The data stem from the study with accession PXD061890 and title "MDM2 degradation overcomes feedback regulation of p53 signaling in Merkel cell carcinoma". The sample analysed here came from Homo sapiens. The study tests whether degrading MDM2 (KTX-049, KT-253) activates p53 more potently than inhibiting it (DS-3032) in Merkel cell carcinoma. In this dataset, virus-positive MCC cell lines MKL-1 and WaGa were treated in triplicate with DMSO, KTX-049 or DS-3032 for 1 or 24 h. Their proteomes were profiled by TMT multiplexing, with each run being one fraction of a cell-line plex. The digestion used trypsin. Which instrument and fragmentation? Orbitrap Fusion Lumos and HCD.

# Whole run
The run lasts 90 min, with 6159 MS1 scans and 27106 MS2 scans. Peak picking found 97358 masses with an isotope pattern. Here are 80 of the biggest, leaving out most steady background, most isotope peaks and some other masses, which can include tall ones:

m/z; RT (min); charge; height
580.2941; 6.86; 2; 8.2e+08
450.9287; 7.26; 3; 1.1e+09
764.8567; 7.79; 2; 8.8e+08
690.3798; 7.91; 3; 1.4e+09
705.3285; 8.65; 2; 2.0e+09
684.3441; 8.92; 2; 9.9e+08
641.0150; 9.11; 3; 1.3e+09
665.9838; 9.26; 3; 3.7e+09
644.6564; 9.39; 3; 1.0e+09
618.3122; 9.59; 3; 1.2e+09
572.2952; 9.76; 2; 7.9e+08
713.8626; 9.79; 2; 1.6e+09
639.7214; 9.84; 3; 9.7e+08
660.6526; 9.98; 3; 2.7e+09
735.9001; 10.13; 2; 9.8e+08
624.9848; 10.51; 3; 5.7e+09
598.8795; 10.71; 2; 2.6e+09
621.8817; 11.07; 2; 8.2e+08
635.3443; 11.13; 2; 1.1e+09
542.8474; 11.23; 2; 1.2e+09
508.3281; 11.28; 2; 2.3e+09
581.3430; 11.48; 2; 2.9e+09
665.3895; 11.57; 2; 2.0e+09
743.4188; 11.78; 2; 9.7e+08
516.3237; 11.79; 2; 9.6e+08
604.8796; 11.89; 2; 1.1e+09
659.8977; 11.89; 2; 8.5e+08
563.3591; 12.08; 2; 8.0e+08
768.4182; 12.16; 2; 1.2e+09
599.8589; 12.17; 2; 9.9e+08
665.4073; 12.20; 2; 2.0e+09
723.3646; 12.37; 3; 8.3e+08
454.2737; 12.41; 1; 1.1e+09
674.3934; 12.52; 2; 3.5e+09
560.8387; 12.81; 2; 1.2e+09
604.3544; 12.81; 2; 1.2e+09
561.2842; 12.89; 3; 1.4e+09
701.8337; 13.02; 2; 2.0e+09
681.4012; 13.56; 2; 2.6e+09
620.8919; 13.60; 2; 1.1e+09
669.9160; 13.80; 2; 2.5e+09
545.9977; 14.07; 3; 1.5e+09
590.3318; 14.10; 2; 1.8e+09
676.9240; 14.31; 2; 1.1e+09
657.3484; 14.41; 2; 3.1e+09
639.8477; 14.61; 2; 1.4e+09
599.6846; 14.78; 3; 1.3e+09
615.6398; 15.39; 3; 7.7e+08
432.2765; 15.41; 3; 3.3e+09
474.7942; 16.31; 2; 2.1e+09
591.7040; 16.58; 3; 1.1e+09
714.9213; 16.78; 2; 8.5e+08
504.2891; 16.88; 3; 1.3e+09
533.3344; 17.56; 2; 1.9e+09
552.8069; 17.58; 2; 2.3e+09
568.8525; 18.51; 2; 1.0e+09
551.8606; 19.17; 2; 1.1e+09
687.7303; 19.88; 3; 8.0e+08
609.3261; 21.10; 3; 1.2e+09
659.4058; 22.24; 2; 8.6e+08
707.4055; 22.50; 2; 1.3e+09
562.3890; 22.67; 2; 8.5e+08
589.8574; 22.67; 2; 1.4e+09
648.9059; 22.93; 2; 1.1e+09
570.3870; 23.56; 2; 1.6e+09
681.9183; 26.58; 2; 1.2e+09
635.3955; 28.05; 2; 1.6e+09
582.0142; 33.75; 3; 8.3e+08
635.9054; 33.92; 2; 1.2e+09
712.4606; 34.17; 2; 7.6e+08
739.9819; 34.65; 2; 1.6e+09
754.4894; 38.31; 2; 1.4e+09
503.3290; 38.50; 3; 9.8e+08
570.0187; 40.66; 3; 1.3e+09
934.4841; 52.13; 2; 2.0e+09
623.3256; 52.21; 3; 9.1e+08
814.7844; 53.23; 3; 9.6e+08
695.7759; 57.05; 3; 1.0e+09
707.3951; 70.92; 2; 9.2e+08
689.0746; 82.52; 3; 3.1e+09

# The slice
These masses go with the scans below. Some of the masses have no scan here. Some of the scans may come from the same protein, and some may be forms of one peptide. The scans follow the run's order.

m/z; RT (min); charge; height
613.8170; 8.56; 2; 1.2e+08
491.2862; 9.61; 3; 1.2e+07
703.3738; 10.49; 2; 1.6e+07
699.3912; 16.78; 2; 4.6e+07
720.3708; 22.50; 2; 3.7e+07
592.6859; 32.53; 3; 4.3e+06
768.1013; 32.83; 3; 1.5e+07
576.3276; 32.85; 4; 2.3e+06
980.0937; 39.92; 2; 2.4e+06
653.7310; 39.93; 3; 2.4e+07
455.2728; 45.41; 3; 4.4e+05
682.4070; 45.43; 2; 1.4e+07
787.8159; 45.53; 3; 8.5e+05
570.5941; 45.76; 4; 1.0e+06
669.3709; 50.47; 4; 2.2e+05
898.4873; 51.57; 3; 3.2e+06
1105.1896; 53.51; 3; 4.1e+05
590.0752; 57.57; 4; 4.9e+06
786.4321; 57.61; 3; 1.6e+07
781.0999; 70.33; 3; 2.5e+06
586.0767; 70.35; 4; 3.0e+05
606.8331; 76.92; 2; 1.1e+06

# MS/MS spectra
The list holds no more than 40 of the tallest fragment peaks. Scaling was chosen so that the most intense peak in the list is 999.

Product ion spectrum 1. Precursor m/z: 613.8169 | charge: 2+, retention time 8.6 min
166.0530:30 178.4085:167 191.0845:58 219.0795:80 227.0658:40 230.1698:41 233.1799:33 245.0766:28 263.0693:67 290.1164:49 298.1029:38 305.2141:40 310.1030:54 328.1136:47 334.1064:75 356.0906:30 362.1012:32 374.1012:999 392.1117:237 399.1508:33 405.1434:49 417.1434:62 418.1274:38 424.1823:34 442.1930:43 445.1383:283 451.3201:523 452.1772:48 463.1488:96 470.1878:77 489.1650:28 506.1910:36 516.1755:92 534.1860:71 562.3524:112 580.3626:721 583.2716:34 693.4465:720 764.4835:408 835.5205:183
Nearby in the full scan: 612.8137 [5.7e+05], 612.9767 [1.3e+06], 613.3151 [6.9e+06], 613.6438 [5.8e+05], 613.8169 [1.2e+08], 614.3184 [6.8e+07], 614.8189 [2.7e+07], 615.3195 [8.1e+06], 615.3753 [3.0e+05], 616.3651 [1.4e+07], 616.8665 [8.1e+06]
Ion assignments:
451.32 y1
580.36 y2
693.45 y3
764.48 y4
463.15 b4
534.19 b5
562.35 y2-H2O
399.15 b4-CH4SO
445.14 b4-H2O
470.19 b5-CH4SO
516.18 b5-H2O
583.27 b6-CH4SO
506.19 a5
305.21 cleaved tag
Peptide: [Acetyl]-M[Oxidation]ADSALEK[TMTpro]
Certainty: less likely, 25%
Runners-up: [Acetyl]-M[Oxidation]ADSAELK[TMTpro] [less likely, 5%]; something unlisted [more likely than not, 70%]
The order of two neighbouring residues is in doubt.

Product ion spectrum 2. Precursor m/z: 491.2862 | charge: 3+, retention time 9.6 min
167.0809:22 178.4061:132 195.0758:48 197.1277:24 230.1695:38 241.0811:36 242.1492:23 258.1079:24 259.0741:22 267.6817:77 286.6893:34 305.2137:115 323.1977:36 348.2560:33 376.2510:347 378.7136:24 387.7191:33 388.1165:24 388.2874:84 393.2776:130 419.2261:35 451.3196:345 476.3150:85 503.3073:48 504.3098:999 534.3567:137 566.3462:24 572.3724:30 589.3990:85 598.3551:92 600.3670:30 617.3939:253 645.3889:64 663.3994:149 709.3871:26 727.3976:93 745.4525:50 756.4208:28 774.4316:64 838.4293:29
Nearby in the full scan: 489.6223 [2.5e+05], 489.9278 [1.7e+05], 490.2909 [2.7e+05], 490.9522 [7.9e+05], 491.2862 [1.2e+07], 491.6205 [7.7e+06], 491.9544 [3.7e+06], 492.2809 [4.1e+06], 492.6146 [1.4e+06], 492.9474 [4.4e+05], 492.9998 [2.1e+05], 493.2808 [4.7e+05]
Ion assignments:
451.32 y1
598.36 y2
727.40 y3
376.25 b1
504.31 b2
617.39 b3
745.45 b4
534.36 y2-CH4SO
663.40 y3-CH4SO
709.39 y3-H2O
838.43 y4-NH3
419.23 y4-H2O 2+
600.37 b3-NH3
348.26 a1
476.32 a2
589.40 a3
242.15 int QL
258.11 int QE
305.21 cleaved tag
Peptide: [TMTpro]-AQLQEM[Oxidation]K[TMTpro]
Certainty: more likely than not, 80%
Runners-up: [TMTpro]-AQIQEM[Oxidation]K[TMTpro] [less likely, 20%]
The sequence fits with Ile and with Leu.
Protein: Golgin subfamily A member 1 (GOLGA1, Q92805) (or a close relative)

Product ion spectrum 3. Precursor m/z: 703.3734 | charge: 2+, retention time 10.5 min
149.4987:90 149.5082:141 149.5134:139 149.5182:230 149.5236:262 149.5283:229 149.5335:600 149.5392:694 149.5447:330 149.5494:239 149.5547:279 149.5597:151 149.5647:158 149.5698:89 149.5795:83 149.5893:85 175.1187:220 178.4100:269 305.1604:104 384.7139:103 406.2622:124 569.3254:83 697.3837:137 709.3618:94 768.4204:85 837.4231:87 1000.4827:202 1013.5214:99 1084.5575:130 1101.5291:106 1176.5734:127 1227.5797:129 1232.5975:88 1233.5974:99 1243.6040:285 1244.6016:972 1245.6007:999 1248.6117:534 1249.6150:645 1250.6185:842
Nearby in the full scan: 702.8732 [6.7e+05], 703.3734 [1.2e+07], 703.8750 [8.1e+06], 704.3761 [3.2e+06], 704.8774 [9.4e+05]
Ion assignments:
175.12 y1
709.36 y7
837.42 y8
1000.48 y9
406.26 b1
569.33 b2
697.38 b3
768.42 b4
1013.52 b7
1084.56 b8
305.16 y2-NH3
Peptide: [TMTpro]-TYQASSAAFR
Certainty: highly likely, 90%
Protein: Protein FAM168A (FAM168A, Q92567)

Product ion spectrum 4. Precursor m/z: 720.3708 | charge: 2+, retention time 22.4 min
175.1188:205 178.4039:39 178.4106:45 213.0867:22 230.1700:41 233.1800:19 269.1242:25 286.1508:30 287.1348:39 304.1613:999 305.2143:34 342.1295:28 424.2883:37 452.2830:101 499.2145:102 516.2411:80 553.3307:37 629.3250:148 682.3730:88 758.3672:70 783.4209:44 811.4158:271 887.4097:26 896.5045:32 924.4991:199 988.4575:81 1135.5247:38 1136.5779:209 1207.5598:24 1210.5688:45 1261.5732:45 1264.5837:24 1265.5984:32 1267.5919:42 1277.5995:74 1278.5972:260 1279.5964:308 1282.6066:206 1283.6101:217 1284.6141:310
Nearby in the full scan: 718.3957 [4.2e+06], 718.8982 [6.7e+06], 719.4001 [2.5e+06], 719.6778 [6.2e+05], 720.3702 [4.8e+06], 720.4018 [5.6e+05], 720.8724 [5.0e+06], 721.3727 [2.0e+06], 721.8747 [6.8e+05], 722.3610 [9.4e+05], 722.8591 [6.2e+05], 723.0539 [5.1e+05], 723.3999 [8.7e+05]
Ion assignments:
175.12 y1
304.16 y2
516.24 y4
629.33 y5
758.37 y6
887.41 y7
988.46 y8
452.28 b1
553.33 b2
682.37 b3
811.42 b4
924.50 b5
1136.58 b7
286.15 y2-H2O
287.13 y2-NH3
499.21 y4-NH3
424.29 a1
783.42 a4
896.50 a5
213.09 int PD
342.13 int PDE
305.21 cleaved tag
Peptide: [TMTpro]-FTEELPDER
Certainty: almost certain, 99%
Protein: KH homology domain-containing protein 4 (KHDC4, Q7Z7F0)

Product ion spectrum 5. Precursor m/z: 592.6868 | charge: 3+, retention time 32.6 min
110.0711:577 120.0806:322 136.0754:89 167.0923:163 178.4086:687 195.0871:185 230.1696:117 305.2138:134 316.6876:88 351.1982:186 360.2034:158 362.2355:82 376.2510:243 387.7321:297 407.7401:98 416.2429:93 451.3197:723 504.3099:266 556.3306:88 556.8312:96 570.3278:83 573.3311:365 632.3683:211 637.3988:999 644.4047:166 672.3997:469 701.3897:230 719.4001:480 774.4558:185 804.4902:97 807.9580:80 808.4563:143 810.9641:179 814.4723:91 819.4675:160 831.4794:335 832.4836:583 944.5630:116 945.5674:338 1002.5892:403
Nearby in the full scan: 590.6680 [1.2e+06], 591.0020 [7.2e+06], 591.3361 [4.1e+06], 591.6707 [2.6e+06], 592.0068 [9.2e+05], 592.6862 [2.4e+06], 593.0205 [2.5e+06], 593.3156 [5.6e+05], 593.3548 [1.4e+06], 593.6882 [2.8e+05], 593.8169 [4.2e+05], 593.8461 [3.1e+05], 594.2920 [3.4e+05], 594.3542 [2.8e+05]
Ion assignments:
451.32 y1
637.40 y2
774.46 y3
387.73 y3 2+
831.48 y4
416.24 y4 2+
944.56 y5
376.25 b1
504.31 b2
632.37 b3
719.40 b4
832.48 b5
945.57 b6
1002.59 b7
570.33 b8 2+
701.39 b4-H2O
814.47 b5-H2O
804.49 a5
167.09 int GH-CO
195.09 int GH
110.07 Imm-H
305.21 cleaved tag
Peptide: [TMTpro]-AQQSLLGHWK[TMTpro]
Certainty: almost certain, 99%
Protein: Rho guanine nucleotide exchange factor 28 (ARHGEF28, Q8N1W1)

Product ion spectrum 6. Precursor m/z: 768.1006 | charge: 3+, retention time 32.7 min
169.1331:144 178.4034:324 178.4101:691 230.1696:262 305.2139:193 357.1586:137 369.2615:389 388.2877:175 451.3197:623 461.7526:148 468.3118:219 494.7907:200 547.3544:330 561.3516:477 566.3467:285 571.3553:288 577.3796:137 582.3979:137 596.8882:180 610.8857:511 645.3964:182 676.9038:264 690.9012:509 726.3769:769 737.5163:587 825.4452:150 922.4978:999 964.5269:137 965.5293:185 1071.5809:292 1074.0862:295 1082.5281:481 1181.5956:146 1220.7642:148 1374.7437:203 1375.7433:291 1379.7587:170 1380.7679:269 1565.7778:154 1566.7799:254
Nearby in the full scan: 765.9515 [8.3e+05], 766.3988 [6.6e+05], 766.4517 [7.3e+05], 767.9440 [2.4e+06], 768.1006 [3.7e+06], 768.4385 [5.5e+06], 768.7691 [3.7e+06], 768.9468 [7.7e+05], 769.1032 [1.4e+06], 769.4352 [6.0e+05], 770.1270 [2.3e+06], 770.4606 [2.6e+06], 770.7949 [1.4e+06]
Ion assignments:
451.32 y1
566.35 y2
726.38 y3
825.45 y4
922.50 y5
461.75 y5 2+
1082.53 y6
1181.60 y7
1565.78 y10
737.52 b1
369.26 b1 2+
468.31 b3 2+
561.35 b4 2+
1220.76 b5
610.89 b5 2+
690.90 b6 2+
357.16 int VC[Carbamidomethyl]P
305.21 cleaved tag
1566.78 y10 13C
Peptide: [TMTpro]-K[TMTpro]PTWVC[Carbamidomethyl]PVC[Carbamidomethyl]DK[TMTpro]
Certainty: almost certain, 99%
Protein: E3 SUMO-protein ligase PIAS1 (PIAS1, O75925)

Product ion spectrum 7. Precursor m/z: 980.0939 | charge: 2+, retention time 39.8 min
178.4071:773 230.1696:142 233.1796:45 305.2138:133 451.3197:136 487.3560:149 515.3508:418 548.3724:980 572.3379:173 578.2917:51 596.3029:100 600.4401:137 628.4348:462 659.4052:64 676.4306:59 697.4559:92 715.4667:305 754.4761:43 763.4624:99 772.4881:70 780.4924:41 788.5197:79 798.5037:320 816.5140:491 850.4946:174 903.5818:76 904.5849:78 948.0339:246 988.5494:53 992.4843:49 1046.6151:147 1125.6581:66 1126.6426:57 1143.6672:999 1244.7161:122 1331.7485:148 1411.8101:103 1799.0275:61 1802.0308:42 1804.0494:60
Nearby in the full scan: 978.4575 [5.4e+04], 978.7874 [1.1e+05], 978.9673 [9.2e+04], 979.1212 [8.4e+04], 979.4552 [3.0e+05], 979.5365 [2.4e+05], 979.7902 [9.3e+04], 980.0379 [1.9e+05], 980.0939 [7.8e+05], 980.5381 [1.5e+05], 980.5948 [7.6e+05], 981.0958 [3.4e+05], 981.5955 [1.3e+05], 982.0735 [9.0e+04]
Ion assignments:
451.32 y1
548.37 y2
676.43 y3
763.46 y4
850.49 y5
1046.62 y7
1143.67 y8
572.34 y8 2+
1244.72 y9
1331.75 y10
515.35 b2
628.43 b3
715.47 b4
816.51 b5
1411.81 b11
659.41 y3-NH3
1125.66 y8-H2O
1126.64 y8-NH3
697.46 b4-H2O
798.50 b5-H2O
487.36 a2
600.44 a3
788.52 a5
596.30 int PPVSSQ
305.21 cleaved tag
Peptide: [TMTpro]-PLISTPPVSSQPK[TMTpro]
Certainty: almost certain, 99%
Protein: WW domain-containing adapter protein with coiled-coil (WAC, Q9BTA9)

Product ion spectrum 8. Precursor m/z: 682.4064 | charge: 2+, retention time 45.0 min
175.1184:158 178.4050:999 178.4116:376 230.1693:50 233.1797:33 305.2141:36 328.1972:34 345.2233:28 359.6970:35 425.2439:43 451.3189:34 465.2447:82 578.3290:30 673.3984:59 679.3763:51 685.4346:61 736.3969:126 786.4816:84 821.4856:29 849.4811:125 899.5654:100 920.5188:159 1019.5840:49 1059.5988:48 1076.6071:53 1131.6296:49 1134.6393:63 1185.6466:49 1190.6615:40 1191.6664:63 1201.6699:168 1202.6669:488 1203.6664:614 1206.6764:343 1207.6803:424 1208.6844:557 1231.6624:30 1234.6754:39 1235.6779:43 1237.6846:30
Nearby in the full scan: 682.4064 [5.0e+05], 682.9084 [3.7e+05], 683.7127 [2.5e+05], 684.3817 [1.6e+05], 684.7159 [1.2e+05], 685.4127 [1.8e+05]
Ion assignments:
175.12 y1
345.22 y3
685.43 y7
786.48 y8
899.57 y9
465.24 b1
578.33 b2
679.38 b3
736.40 b4
849.48 b5
920.52 b6
1019.58 b7
1076.61 b8
328.20 y3-NH3
821.49 a5
673.40 parent-H2O 2+
305.21 cleaved tag
Peptide: [TMTpro]-C[Carbamidomethyl]LTGLAVGLR
Certainty: almost certain, 99%
Protein: Cytoskeleton-associated protein 5 (CKAP5, Q14008)

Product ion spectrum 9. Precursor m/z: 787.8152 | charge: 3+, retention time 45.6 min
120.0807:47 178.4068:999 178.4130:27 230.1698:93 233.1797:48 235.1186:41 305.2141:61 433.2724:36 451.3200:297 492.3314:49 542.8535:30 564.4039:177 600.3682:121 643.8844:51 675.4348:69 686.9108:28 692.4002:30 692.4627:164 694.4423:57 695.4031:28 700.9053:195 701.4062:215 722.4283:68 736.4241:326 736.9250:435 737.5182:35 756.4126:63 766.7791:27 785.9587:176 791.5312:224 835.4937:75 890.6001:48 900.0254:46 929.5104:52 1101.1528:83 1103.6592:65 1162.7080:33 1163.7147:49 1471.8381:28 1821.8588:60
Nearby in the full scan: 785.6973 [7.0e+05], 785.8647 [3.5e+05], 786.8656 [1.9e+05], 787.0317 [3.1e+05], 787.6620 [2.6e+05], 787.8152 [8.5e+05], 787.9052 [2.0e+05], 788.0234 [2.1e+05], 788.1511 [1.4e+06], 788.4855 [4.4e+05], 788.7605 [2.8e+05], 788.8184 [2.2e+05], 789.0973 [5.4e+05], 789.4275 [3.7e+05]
Ion assignments:
451.32 y1
564.40 y2
692.46 y3
791.53 y4
890.60 y5
1162.71 y8
737.52 b1
492.33 b3 2+
542.85 b4 2+
600.37 b5 2+
643.88 b6 2+
700.91 b7 2+
1471.84 b8
736.42 b8 2+
785.96 b9 2+
835.49 b10 2+
675.43 y3-NH3
120.08 Imm-F
305.21 cleaved tag
701.41 b7 2+ 13C
736.93 b8 2+ 13C
Peptide: [TMTpro]-K[TMTpro]FVTDSNAVVQLK[TMTpro]
Certainty: almost certain, 99%
Protein: Cytoskeleton-associated protein 5 (CKAP5, Q14008)

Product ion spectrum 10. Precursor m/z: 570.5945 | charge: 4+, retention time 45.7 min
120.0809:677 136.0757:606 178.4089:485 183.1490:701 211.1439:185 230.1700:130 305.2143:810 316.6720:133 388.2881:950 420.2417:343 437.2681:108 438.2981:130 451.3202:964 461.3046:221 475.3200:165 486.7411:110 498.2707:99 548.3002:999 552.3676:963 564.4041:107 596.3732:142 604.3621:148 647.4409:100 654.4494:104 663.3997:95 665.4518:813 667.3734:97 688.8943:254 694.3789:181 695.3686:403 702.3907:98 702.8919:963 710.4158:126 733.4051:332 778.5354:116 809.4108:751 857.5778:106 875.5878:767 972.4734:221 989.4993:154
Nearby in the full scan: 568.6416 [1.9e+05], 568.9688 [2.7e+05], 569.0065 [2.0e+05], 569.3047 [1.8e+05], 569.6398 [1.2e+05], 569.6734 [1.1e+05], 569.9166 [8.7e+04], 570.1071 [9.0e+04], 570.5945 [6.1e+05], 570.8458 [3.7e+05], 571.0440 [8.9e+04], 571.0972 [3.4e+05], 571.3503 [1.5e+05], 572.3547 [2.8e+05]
Ion assignments:
451.32 y1
552.37 y2
665.45 y3
778.54 y4
875.59 y5
438.30 y5 2+
654.45 y6 2+
420.24 b1
548.30 b2
695.37 b3
809.41 b4
972.47 b5
702.89 b6 2+
647.44 y3-H2O
857.58 y5-H2O
694.38 b6-NH3 2+
667.37 a3
183.15 int PI-CO
211.14 int PI
596.37 int YK[TMTpro]
710.42 int NYK[TMTpro]
120.08 Imm-F
136.08 Imm-Y
305.21 cleaved tag
Peptide: [TMTpro]-DQFNYK[TMTpro]PILTK[TMTpro]
Certainty: almost certain, 99%
Protein: Centrosomal protein of 44 kDa (CEP44, Q9C0F1)

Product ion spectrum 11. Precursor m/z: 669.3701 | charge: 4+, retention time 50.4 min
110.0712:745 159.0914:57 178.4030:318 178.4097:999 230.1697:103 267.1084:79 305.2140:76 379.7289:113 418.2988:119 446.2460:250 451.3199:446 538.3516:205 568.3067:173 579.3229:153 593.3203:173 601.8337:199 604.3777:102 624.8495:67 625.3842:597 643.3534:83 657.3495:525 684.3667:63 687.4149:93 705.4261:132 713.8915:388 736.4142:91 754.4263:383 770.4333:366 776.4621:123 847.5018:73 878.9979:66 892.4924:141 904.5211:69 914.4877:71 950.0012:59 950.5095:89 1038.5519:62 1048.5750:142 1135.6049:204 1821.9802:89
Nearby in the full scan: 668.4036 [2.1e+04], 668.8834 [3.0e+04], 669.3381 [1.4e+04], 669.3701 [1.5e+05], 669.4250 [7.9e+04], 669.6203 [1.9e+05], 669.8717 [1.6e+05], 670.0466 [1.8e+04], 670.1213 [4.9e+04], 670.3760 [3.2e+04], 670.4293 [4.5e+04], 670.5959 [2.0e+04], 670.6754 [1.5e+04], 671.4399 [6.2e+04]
Ion assignments:
451.32 y1
538.35 y2
625.38 y3
754.43 y4
446.25 y5 2+
1038.55 y6
1135.60 y7
568.31 y7 2+
624.85 y8 2+
914.49 y14 2+
950.00 y15 2+
418.30 b1
604.38 b2
705.43 b3
776.46 b4
847.50 b5
904.52 b6
1048.58 b8
593.32 b9 2+
657.35 b10 2+
713.89 b11 2+
770.43 b12 2+
892.49 b14 2+
736.41 y4-H2O
687.41 b3-H2O
267.11 int HE
110.07 Imm-H
159.09 Imm-W
305.21 cleaved tag
950.51 y15 2+ 13C
Peptide: [TMTpro]-LWTAAGSGHQILPFHESSK[TMTpro]
Certainty: almost certain, 99%
Protein: Rho guanine nucleotide exchange factor 28 (ARHGEF28, Q8N1W1)

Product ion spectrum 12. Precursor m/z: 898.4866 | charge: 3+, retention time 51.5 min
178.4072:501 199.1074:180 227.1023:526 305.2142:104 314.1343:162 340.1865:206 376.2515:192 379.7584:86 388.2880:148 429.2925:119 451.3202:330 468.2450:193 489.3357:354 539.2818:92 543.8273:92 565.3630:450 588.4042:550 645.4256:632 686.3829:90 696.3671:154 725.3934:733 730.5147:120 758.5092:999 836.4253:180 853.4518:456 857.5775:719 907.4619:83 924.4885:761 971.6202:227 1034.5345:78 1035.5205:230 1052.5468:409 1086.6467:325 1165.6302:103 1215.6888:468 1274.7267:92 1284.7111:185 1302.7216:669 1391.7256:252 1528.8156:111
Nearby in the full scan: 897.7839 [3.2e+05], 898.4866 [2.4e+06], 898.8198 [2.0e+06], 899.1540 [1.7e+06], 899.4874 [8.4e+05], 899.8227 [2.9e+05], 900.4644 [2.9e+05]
Ion assignments:
451.32 y1
565.36 y2
725.39 y3
853.45 y4
924.49 y5
1052.55 y6
1165.63 y7
1391.73 y9
696.37 y9 2+
376.25 b1
489.34 b2
588.40 b3
645.43 b4
758.51 b5
857.58 b6
971.62 b7
1086.65 b8
1215.69 b9
1302.72 b10
1528.82 b12
836.43 y4-NH3
907.46 y5-NH3
1035.52 y6-NH3
1284.71 b10-H2O
730.51 a5
1274.73 a10
199.11 int PE-CO
227.10 int PE
314.13 int ESP
340.19 int PEI
468.25 int PEIQ
539.28 int PEIQA
305.21 cleaved tag
Peptide: [TMTpro]-ALVGLVNDESPEIQAQC[Carbamidomethyl]NK[TMTpro]
Certainty: almost certain, 99%
Protein: TELO2-interacting protein 1 homolog (TTI1, O43156)

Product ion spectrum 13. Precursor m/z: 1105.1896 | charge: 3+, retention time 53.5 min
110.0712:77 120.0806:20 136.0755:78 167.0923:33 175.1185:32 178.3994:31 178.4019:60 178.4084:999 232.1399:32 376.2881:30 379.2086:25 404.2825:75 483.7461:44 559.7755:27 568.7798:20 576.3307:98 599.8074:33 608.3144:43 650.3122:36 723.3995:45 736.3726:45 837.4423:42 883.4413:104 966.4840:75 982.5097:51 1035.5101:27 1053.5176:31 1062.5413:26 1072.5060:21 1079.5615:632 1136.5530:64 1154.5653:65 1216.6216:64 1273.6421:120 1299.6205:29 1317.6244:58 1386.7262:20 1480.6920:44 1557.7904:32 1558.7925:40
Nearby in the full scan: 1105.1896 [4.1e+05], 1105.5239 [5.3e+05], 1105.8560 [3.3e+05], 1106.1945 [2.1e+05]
Ion assignments:
175.12 y1
232.14 y2
379.21 y3
608.31 y5
736.37 y6
883.44 y7
982.51 y8
1079.56 y9
1216.62 y10
1273.64 y11
1386.73 y12
1557.79 y14
404.28 b1
576.33 b3
723.40 b4
837.44 b5
966.48 b6
1053.52 b7
1154.57 b8
1317.62 b9
1480.69 b10
1062.54 y9-NH3
599.81 y10-H2O 2+
1035.51 b7-H2O
1136.55 b8-H2O
1299.62 b9-H2O
376.29 a1
110.07 Imm-H
120.08 Imm-F
136.08 Imm-Y
1558.79 y14 13C
Peptide: [TMTpro]-VGDFNESTYYM[Oxidation]EGNLGHPVFQTQFGR
Certainty: almost certain, 99%
Protein: Beta-ureidopropionase (UPB1, Q9UBR1)

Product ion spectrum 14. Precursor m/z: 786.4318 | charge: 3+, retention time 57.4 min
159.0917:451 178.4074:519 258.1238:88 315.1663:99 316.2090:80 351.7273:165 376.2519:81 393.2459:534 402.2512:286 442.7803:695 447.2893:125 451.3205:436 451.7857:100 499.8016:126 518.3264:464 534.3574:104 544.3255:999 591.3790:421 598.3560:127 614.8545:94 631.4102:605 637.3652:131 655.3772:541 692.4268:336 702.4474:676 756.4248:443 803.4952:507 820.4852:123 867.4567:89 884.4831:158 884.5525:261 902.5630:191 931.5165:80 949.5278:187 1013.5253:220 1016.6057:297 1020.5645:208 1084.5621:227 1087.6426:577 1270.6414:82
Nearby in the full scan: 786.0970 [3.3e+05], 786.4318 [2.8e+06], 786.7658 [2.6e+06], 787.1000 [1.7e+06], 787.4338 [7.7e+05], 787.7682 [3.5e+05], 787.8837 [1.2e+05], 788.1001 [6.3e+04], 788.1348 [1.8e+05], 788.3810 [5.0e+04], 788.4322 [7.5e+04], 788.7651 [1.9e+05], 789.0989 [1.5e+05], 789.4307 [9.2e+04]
Ion assignments:
451.32 y1
598.36 y2
655.38 y3
756.42 y4
884.48 y5
1013.53 y6
1084.56 y7
1270.64 y8
376.25 b1
447.29 b2
518.33 b3
631.41 b4
702.45 b5
803.50 b6
902.56 b7
1016.61 b8
1087.64 b9
534.36 y2-CH4SO
591.38 y3-CH4SO
637.37 y3-H2O
692.43 y4-CH4SO
820.49 y5-CH4SO
867.46 y5-NH3
949.53 y6-CH4SO
1020.56 y7-CH4SO
884.55 b7-H2O
258.12 int AW
315.17 int TVN
159.09 Imm-W
Peptide: [TMTpro]-AAALATVNAWAEQTGM[Oxidation]K[TMTpro]
Certainty: almost certain, 99%
Protein: Cytoskeleton-associated protein 5 (CKAP5, Q14008)

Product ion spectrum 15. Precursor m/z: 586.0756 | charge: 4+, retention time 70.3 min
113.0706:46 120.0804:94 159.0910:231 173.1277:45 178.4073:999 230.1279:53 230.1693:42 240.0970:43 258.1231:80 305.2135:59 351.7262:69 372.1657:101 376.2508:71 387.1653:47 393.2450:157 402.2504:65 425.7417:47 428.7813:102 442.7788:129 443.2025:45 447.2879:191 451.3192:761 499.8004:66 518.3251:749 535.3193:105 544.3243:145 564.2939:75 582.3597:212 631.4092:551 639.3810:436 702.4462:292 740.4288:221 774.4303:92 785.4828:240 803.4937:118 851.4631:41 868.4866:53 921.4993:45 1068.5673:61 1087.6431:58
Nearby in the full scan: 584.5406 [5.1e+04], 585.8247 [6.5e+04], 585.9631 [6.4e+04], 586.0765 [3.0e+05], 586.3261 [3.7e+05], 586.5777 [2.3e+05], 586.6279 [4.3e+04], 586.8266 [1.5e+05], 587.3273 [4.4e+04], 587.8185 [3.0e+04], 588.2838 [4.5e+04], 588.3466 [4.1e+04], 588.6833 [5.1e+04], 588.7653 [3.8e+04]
Compared with scan 14, the neutral mass is about 16.00 Da lighter. Recurring here: that scan's b1, b2, b3, b4, b5, b6, b9 and y1. Moved by the same mass: that scan's y2 to 582.36, y3 to 639.38, y4 to 740.43, y5 to 868.49, y7 to 1068.57.
Ion assignments:
451.32 y1
582.36 y2
639.38 y3
740.43 y4
868.49 y5
1068.57 y7
376.25 b1
447.29 b2
518.33 b3
631.41 b4
702.45 b5
803.49 b6
1087.64 b9
851.46 y5-NH3
425.74 y5-H2O 2+
785.48 b6-H2O
230.13 int AW-CO
258.12 int AW
372.17 int NAW
387.17 int WAE
443.20 int NAWA
159.09 Imm-W
305.21 cleaved tag
Peptide: [TMTpro]-AAALATVNAWAEQTGMK[TMTpro]
Certainty: almost certain, 99%
Protein: Cytoskeleton-associated protein 5 (CKAP5, Q14008)

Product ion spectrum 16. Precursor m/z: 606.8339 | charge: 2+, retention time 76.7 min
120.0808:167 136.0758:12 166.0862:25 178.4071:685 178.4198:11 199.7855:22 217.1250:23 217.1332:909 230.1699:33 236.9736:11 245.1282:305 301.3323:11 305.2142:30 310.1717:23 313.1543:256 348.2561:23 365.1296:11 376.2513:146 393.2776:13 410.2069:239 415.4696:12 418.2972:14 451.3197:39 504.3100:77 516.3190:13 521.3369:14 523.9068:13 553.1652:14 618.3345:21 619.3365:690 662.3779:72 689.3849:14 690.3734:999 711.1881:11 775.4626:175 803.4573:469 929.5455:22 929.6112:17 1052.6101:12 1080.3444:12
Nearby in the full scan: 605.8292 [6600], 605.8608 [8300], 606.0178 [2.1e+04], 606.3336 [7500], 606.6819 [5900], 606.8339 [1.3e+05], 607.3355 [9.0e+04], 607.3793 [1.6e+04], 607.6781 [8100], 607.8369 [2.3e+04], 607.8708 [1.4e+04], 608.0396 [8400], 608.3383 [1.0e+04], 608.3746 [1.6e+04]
Ion assignments:
166.09 y1
313.15 y2
410.21 y3
376.25 b1
504.31 b2
619.34 b3
690.37 b4
803.46 b5
348.26 a1
662.38 a4
775.46 a5
217.13 int PF-CO
245.13 int PF
120.08 Imm-F
305.21 cleaved tag
Peptide: [TMTpro]-AQDALPFF
Certainty: almost certain, 99%
Protein: Cytoskeleton-associated protein 5 (CKAP5, Q14008)

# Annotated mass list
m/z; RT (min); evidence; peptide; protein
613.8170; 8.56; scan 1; [Acetyl]-M[Oxidation]ADSALEK[TMTpro] (only a guess); -
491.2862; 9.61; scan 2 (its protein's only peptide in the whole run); [TMTpro]-AQLQEM[Oxidation]K[TMTpro] (I or L uncertain); GOLGA1 (or a close relative) (rests on one peptide)
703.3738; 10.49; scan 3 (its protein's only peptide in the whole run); [TMTpro]-TYQASSAAFR; FAM168A (rests on one peptide)
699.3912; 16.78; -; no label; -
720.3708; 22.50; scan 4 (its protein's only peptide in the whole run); [TMTpro]-FTEELPDER; KHDC4 (rests on one peptide)
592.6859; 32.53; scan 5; [TMTpro]-AQQSLLGHWK[TMTpro]; ARHGEF28
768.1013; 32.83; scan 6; [TMTpro]-K[TMTpro]PTWVC[Carbamidomethyl]PVC[Carbamidomethyl]DK[TMTpro]; PIAS1
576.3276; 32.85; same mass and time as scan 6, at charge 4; [TMTpro]-K[TMTpro]PTWVC[Carbamidomethyl]PVC[Carbamidomethyl]DK[TMTpro]; PIAS1
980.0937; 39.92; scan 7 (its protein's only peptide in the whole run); [TMTpro]-PLISTPPVSSQPK[TMTpro]; WAC (rests on one peptide)
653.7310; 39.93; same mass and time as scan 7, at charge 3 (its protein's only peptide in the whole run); [TMTpro]-PLISTPPVSSQPK[TMTpro]; WAC (rests on one peptide)
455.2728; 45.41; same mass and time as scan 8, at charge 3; [TMTpro]-C[Carbamidomethyl]LTGLAVGLR; CKAP5
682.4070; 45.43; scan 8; [TMTpro]-C[Carbamidomethyl]LTGLAVGLR; CKAP5
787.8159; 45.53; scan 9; [TMTpro]-K[TMTpro]FVTDSNAVVQLK[TMTpro]; CKAP5
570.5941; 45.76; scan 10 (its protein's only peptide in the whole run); [TMTpro]-DQFNYK[TMTpro]PILTK[TMTpro]; CEP44 (rests on one peptide)
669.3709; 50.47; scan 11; [TMTpro]-LWTAAGSGHQILPFHESSK[TMTpro]; ARHGEF28
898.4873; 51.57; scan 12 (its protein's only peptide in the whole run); [TMTpro]-ALVGLVNDESPEIQAQC[Carbamidomethyl]NK[TMTpro]; TTI1 (rests on one peptide)
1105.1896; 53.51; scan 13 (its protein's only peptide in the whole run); [TMTpro]-VGDFNESTYYM[Oxidation]EGNLGHPVFQTQFGR; UPB1 (rests on one peptide)
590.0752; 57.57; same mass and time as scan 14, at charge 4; [TMTpro]-AAALATVNAWAEQTGM[Oxidation]K[TMTpro]; CKAP5
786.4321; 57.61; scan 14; [TMTpro]-AAALATVNAWAEQTGM[Oxidation]K[TMTpro]; CKAP5
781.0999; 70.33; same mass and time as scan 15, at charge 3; [TMTpro]-AAALATVNAWAEQTGMK[TMTpro]; CKAP5
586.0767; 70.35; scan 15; [TMTpro]-AAALATVNAWAEQTGMK[TMTpro]; CKAP5
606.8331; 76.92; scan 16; [TMTpro]-AQDALPFF; CKAP5

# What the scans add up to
- Scans 5 and 11: 2 peptides of Rho guanine nucleotide exchange factor 28 (ARHGEF28, Q8N1W1). These scans cover residues 1523-1532 and 1626-1644 of its 1705 residues.
- Scans 8, 9, 14, 15 and 16: 4 peptides of Cytoskeleton-associated protein 5 (CKAP5, Q14008). These scans cover residues 55-67, 343-352, 959-975 and 1038-1045 of its 2032 residues.